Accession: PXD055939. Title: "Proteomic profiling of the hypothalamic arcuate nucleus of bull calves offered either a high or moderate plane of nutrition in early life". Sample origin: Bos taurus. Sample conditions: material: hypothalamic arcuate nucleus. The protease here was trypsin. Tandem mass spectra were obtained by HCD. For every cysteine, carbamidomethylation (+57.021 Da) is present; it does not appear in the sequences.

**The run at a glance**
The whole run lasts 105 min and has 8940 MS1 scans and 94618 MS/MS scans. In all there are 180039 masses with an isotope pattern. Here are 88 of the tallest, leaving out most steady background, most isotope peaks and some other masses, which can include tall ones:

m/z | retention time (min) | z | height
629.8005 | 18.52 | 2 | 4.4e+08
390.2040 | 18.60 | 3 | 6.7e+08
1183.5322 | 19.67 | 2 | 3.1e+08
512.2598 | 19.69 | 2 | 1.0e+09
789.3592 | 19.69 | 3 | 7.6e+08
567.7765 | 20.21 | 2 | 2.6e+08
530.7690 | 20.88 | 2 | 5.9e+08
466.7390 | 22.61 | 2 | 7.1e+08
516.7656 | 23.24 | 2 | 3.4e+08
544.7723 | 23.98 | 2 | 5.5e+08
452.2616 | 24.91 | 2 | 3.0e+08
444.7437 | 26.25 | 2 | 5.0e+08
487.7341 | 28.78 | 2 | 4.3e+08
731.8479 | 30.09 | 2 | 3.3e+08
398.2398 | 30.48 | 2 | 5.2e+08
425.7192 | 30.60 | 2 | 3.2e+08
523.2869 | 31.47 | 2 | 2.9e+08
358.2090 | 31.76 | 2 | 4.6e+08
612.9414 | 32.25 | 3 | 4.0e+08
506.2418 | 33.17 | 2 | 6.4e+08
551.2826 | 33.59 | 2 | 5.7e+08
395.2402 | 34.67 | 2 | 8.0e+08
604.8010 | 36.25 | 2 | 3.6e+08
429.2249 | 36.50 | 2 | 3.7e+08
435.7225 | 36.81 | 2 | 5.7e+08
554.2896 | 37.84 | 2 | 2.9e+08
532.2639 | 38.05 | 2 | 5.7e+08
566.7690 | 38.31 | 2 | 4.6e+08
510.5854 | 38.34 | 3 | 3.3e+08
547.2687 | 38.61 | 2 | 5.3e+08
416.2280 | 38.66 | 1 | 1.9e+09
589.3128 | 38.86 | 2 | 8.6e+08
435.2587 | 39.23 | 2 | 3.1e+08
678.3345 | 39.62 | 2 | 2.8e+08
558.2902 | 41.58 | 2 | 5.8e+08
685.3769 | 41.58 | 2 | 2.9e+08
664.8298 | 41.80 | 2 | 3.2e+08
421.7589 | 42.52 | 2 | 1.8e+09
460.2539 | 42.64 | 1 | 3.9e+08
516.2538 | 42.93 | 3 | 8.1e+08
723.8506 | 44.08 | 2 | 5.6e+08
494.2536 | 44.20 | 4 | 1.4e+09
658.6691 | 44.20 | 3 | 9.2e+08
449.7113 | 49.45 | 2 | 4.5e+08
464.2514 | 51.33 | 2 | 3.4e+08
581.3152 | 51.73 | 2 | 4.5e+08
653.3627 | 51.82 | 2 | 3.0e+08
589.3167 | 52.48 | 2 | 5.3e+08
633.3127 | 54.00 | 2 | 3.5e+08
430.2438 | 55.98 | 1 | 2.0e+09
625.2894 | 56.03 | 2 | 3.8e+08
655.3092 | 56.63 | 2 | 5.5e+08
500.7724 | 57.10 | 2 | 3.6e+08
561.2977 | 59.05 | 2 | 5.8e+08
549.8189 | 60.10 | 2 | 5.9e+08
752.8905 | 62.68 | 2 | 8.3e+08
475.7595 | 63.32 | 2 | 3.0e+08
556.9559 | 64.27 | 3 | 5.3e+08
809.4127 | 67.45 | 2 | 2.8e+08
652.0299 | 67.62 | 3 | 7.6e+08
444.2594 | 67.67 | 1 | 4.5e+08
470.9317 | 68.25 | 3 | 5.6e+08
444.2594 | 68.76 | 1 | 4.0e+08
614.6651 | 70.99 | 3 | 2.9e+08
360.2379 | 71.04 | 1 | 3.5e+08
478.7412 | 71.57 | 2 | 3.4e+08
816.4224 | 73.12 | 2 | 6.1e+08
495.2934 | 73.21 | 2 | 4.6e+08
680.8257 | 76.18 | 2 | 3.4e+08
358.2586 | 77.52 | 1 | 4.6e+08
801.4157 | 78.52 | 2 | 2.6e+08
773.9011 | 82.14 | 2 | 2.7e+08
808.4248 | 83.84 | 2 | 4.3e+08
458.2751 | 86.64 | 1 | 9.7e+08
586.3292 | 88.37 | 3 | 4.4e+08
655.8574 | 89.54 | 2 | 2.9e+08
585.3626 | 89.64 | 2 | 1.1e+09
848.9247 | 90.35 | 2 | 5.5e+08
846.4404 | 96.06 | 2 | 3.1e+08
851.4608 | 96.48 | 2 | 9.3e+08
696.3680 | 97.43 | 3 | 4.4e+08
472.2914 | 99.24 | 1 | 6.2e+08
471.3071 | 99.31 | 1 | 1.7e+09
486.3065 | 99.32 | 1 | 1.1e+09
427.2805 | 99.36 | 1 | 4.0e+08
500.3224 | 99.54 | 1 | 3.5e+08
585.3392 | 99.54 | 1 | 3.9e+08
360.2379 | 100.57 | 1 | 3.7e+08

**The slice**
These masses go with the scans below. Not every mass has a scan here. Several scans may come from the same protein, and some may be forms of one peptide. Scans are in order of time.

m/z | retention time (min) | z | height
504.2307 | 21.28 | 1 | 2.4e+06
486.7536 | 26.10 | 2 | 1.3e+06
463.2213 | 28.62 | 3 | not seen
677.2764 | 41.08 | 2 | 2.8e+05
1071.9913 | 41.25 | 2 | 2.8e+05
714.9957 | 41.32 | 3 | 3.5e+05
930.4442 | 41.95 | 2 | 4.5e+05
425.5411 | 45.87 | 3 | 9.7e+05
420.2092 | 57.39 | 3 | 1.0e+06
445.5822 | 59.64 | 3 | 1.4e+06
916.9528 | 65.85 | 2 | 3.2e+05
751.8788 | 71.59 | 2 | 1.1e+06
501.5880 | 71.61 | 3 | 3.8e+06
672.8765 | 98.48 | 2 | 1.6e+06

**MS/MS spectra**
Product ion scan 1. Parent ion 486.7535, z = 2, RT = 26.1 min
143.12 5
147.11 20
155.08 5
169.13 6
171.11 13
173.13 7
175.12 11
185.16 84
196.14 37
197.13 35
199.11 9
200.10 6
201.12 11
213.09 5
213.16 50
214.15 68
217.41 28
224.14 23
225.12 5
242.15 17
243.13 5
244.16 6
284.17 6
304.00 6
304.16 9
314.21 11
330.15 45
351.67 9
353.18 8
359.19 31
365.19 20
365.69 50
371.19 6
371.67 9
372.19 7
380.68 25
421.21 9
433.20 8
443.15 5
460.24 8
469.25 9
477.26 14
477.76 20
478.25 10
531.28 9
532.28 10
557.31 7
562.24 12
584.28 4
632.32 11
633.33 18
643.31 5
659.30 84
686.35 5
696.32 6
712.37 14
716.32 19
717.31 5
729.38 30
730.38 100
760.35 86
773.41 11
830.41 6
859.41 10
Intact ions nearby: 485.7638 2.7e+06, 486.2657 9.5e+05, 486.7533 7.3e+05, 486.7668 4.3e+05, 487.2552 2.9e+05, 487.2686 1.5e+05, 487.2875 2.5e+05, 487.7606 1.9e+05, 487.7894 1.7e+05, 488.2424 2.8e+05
Peak labels:
| m/z | ion |
|---|---|
| 175.12 | y1+ |
| 304.16 | y2+ |
| 433.20 | y3+ |
| 562.24 | y4+ |
| 659.30 | y5+ |
| 330.15 | y5++ |
| 760.35 | y6+ |
| 380.68 | y6++ |
| 859.41 | y7+ |
| 213.16 | b2+ |
| 314.21 | b3+ |
| 371.67 | y6-H2O++ |
| 421.21 | y7-H2O++ |
| 185.16 | a2+ |
ID: LVTPEEER, secure
From: TP53-binding protein 1 (TP53BP1, E1BDS6)
Apparently also in the isolation window: QLPTATPDK, 2+, precursor 485.76. Ions: y1+ 147.11, b2+ 242.15, y3+ 359.19, y4+ 460.24, y5+ 531.28, y6+ 632.32, y7+ 729.38

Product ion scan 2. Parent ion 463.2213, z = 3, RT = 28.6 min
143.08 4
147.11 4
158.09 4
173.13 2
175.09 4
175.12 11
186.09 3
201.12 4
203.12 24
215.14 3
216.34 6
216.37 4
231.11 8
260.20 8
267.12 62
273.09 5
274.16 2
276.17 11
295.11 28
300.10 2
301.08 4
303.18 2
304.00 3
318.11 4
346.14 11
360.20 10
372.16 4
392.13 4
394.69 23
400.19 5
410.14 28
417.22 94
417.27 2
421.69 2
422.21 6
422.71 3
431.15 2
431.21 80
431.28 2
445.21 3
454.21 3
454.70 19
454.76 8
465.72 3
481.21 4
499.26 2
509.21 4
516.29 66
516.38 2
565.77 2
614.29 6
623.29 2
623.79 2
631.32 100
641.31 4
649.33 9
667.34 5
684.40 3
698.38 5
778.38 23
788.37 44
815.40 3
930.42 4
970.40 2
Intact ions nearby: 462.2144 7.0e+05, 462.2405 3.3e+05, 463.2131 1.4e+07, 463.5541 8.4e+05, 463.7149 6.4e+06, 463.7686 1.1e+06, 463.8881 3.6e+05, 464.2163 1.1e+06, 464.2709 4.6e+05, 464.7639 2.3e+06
Peak labels:
| m/z | ion |
|---|---|
| 175.12 | y1+ |
| 276.17 | y2+ |
| 815.40 | y7+ |
| 930.42 | y8+ |
| 465.72 | y8++ |
| 565.77 | y10++ |
| 623.29 | y11++ |
| 143.08 | b2+ |
| 158.09 | y1-NH3+ |
| 614.29 | y11-H2O++ |
| 623.79 | y11++ isotope |
ID: AADSLDSSHLDTR, probable
From: TP53-binding protein 1 (TP53BP1, E1BDS6)
Apparently also in the isolation window: M(ox)FDVGGQR, 2+, precursor 463.21. Ions: b2+ 295.11, y2+ 303.18, y3+ 360.20, b3+ 410.14, y4+ 417.22, b4+ 509.21, y5+ 516.29, y6+ 631.32, y7+ 778.38

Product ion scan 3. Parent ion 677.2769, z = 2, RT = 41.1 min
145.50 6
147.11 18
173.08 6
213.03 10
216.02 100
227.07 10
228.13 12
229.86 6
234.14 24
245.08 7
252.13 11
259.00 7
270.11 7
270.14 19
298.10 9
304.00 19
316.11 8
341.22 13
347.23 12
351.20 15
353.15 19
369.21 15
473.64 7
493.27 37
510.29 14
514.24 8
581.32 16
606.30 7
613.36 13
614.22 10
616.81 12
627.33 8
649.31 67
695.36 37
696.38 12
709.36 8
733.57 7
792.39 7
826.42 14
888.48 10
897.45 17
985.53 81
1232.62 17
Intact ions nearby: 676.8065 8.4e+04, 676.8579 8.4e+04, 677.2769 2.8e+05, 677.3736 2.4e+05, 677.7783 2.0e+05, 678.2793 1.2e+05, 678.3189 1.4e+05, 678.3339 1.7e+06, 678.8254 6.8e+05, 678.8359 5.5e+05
Peak labels: nothing assigned
ID: unknown

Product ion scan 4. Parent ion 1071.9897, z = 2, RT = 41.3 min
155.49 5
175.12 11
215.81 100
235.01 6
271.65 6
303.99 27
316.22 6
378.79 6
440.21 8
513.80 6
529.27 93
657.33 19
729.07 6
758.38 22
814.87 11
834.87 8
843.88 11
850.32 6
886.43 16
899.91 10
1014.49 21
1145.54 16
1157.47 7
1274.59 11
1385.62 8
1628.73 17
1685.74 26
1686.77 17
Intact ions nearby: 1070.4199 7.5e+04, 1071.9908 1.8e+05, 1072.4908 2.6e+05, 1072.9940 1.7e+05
Peak labels:
| m/z | ion |
|---|---|
| 175.12 | y1+ |
| 529.27 | y4+ |
| 657.33 | y5+ |
| 758.38 | y6+ |
| 886.43 | y7+ |
| 1014.49 | y8+ |
| 1145.54 | y9+ |
| 1274.59 | y10+ |
| 1628.73 | y13+ |
| 814.87 | y13++ |
| 1685.74 | y14+ |
| 899.91 | y15++ |
| 1385.62 | b13+ |
| 834.87 | y14-NH3++ |
| 440.21 | b5-H2O+ |
ID: ADGTLGPEQEMQQTQPQER, secure
From: TP53-binding protein 1 (TP53BP1, E1BDS6)

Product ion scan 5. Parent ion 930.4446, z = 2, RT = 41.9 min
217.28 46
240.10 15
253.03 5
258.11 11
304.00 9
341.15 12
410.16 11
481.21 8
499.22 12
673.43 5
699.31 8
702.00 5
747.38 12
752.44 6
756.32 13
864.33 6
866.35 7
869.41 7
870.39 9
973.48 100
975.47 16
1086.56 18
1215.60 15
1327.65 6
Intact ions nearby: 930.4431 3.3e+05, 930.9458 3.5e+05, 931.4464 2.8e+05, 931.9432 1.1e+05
Peak labels:
| m/z | ion |
|---|---|
| 747.38 | y7+ |
| 973.48 | y9+ |
| 1086.56 | y10+ |
| 1215.60 | y11+ |
| 258.11 | b2+ |
| 240.10 | b2-H2O+ |
| 341.15 | b3-H2O+ |
| 499.22 | b5-H2O+ |
| 756.32 | b7-H2O+ |
| 869.41 | b8-H2O+ |
| 870.39 | b8-NH3+ |
ID: EQTSAQELPEGGMQVQK, probable
From: TP53-binding protein 1 (TP53BP1, E1BDS6)

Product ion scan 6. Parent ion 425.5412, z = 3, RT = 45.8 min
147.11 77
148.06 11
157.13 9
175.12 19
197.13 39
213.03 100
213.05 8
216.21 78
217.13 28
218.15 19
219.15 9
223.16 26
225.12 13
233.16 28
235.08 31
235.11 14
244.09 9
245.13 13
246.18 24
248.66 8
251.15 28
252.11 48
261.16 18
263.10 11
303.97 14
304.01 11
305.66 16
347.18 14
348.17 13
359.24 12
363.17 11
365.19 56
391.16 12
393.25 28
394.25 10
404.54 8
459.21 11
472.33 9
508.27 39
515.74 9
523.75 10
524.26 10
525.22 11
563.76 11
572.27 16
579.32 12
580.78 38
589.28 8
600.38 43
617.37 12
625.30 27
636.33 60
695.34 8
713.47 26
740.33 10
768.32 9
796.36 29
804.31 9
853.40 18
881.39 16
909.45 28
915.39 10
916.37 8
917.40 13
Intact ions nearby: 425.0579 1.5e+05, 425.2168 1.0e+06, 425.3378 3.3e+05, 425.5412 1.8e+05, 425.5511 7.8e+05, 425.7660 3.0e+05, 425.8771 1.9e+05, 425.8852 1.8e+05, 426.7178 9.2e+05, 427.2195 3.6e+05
Peak labels:
| m/z | ion |
|---|---|
| 147.11 | y1+ |
| 804.31 | y6+ |
| 917.40 | y7+ |
| 459.21 | y7++ |
| 515.74 | y8++ |
| 589.28 | y9++ |
| 245.13 | b2+ |
| 391.16 | y3-H2O+ |
| 853.40 | y7-CH4SO+ |
| 217.13 | a2+ |
ID: PFILEEHM(ox)DK, uncertain
From: 3-hydroxyisobutyryl-CoA hydrolase, mitochondrial (HIBCH, Q2HJ73), if the peptide is right

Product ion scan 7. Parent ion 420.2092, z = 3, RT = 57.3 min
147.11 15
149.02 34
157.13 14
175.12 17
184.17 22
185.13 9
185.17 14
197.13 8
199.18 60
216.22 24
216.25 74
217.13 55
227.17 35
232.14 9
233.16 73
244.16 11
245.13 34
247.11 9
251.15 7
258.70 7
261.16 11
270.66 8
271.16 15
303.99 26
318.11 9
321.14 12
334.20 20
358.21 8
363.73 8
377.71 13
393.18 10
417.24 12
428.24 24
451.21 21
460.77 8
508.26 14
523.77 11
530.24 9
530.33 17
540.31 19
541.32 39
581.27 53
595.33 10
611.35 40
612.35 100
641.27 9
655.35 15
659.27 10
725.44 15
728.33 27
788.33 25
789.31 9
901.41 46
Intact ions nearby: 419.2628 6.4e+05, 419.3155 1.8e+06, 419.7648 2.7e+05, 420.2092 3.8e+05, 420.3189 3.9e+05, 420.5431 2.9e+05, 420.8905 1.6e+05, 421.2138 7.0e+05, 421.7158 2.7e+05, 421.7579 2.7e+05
Peak labels:
| m/z | ion |
|---|---|
| 147.11 | y1+ |
| 393.18 | y3+ |
| 530.24 | y4+ |
| 659.27 | y5+ |
| 788.33 | y6+ |
| 901.41 | y7+ |
| 451.21 | y7++ |
| 245.13 | b2+ |
| 358.21 | b3+ |
| 641.27 | y5-H2O+ |
| 321.14 | y5-H2O++ |
| 217.13 | a2+ |
ID: PFILEEHMDK, secure
From: 3-hydroxyisobutyryl-CoA hydrolase, mitochondrial (HIBCH, Q2HJ73)

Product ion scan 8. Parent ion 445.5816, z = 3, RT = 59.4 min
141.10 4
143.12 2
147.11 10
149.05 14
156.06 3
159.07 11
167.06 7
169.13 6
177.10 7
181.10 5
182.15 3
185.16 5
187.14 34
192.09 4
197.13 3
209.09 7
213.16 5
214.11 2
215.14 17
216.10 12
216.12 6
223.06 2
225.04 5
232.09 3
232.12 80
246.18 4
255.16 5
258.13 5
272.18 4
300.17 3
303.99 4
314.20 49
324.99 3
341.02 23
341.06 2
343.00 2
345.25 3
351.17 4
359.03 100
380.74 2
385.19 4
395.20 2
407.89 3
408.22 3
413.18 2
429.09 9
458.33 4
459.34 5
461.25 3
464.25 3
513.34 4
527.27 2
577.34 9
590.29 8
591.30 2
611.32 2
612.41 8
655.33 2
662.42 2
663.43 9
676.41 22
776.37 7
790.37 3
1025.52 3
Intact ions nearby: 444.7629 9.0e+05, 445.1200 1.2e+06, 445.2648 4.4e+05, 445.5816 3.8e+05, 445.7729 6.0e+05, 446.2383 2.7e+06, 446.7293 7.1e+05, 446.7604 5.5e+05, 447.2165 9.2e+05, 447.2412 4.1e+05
Peak labels:
| m/z | ion |
|---|---|
| 147.11 | y1+ |
| 655.33 | y5+ |
| 1025.52 | y8+ |
| 611.32 | y10++ |
| 407.89 | y10+++ |
| 395.20 | y3-H2O+ |
| 408.22 | y10+++ isotope |
ID: LPVLEQELEHK, probable
From: TP53-binding protein 1 (TP53BP1, E1BDS6)
Apparently also in the isolation window: TLVLLM(ox)GK, 2+, precursor 445.77. Ions: b2+ 215.14, y3+ 351.17, y4+ 464.25, y5+ 577.34, y6+ 676.41

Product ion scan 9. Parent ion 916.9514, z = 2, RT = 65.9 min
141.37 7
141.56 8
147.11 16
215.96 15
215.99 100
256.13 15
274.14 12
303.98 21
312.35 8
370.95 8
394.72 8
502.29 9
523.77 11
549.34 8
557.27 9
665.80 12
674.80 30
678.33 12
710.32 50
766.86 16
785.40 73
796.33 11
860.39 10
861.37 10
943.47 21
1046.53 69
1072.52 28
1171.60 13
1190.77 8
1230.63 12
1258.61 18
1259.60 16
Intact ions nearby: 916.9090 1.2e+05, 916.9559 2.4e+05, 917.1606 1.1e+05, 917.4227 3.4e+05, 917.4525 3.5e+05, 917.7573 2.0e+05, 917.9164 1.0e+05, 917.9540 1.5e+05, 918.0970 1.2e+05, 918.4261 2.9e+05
Peak labels:
| m/z | ion |
|---|---|
| 147.11 | y1+ |
| 785.40 | y7+ |
| 943.47 | y9+ |
| 1072.52 | y10+ |
| 1258.61 | y12+ |
| 274.14 | b3+ |
| 256.13 | b3-H2O+ |
| 557.27 | b6-H2O+ |
ID: SSVLGMSVESAPPVSEEK, probable
From: TP53-binding protein 1 (TP53BP1, E1BDS6)

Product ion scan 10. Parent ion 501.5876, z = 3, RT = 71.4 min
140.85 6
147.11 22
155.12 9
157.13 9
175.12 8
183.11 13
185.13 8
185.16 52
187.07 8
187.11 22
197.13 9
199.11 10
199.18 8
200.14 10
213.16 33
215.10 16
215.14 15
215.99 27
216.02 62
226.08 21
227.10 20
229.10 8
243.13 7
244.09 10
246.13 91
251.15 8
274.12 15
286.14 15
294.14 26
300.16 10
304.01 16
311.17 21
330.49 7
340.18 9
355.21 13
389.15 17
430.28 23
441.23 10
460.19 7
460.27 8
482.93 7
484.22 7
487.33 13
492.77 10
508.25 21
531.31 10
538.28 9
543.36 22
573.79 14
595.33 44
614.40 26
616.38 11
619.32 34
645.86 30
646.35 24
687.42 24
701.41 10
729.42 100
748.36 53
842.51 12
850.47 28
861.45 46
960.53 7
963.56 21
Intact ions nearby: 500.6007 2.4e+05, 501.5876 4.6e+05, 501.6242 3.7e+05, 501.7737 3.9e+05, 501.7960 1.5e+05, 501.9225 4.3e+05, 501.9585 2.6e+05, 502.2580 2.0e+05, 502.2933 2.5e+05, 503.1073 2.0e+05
Peak labels:
| m/z | ion |
|---|---|
| 147.11 | y1+ |
| 355.21 | y3+ |
| 619.32 | y5+ |
| 748.36 | y6+ |
| 861.45 | y7+ |
| 960.53 | y8+ |
| 538.28 | y9++ |
| 573.79 | y10++ |
| 244.09 | b2+ |
| 200.14 | y2-H2O+ |
| 226.08 | b2-H2O+ |
ID: ENIADVLETYHAK, secure
From: 3-hydroxyisobutyryl-CoA hydrolase, mitochondrial (HIBCH, Q2HJ73)
Apparently also in the isolation window: CLDALAALR, 2+, precursor 501.77. Ions: y1+ 175.12, b2+ 274.12, b3+ 389.15, y4+ 430.28, y5+ 543.36, y6+ 614.40, y7+ 729.42, y8+ 842.51

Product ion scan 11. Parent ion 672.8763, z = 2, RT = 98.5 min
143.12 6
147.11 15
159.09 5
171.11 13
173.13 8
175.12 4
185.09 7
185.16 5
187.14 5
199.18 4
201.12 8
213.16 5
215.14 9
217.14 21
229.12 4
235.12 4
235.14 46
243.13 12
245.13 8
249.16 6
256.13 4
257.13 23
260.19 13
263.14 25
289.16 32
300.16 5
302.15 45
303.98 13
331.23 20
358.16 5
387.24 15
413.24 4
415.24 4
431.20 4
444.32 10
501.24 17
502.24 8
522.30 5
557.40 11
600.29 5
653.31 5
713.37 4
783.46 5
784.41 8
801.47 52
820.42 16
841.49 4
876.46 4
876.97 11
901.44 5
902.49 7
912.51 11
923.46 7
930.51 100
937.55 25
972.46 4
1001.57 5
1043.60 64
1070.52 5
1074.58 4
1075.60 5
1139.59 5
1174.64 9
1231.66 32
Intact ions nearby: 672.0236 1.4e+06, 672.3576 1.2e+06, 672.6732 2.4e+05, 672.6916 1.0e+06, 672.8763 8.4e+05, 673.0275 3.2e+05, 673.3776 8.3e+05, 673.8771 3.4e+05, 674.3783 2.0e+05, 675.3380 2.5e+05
Peak labels:
| m/z | ion |
|---|---|
| 147.11 | y1+ |
| 260.19 | y2+ |
| 331.23 | y3+ |
| 444.32 | y4+ |
| 557.40 | y5+ |
| 801.47 | y7+ |
| 930.51 | y8+ |
| 1043.60 | y9+ |
| 522.30 | y9++ |
| 1174.64 | y10+ |
| 1231.66 | y11+ |
| 171.11 | b2+ |
| 302.15 | b3+ |
| 415.24 | b4+ |
| 901.44 | b8+ |
| 783.46 | y7-H2O+ |
| 912.51 | y8-H2O+ |
| 143.12 | a2+ |
| 387.24 | a4+ |
| 201.12 | int DL-CO |
| 215.14 | int LE-CO |
| 217.14 | int ML-CO |
| 229.12 | int DL |
| 243.13 | int LE |
| 245.13 | int ML |
| 358.16 | int EDL |
| 413.24 | int DLLA |
| 431.20 | int GMLE |
ID: LGMLEEDLLALK, secure
From: 3-hydroxyisobutyryl-CoA hydrolase, mitochondrial (HIBCH, Q2HJ73)

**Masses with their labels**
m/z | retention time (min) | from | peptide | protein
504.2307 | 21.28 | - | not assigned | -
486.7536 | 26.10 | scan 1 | LVTPEEER | TP53BP1
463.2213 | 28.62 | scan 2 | AADSLDSSHLDTR | TP53BP1
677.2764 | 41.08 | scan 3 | not assigned | -
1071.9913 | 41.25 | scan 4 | ADGTLGPEQEMQQTQPQER | TP53BP1
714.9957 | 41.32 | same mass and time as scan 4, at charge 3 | ADGTLGPEQEMQQTQPQER | TP53BP1
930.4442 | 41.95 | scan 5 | EQTSAQELPEGGMQVQK | TP53BP1
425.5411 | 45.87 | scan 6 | PFILEEHM(ox)DK (uncertain) | HIBCH, if the peptide is right
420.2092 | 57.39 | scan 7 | PFILEEHMDK | HIBCH
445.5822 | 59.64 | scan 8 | LPVLEQELEHK | TP53BP1
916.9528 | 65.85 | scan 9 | SSVLGMSVESAPPVSEEK | TP53BP1
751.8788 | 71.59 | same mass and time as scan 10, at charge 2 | ENIADVLETYHAK | HIBCH
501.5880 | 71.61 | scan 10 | ENIADVLETYHAK | HIBCH
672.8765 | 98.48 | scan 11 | LGMLEEDLLALK | HIBCH

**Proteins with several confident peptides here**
- Scans 1, 2, 4, 5, 8 and 9: 6 peptides of TP53-binding protein 1 (TP53BP1, E1BDS6). These scans cover residues 94-106, 123-140, 272-288, 725-735, 834-852 and 1664-1671 of its 1966 residues.
- Scans 7, 10 and 11: 3 peptides of 3-hydroxyisobutyryl-CoA hydrolase, mitochondrial (HIBCH, Q2HJ73). These scans cover residues 222-233, 238-250 and 258-267 of its 386 residues. Scan 6 may belong here too.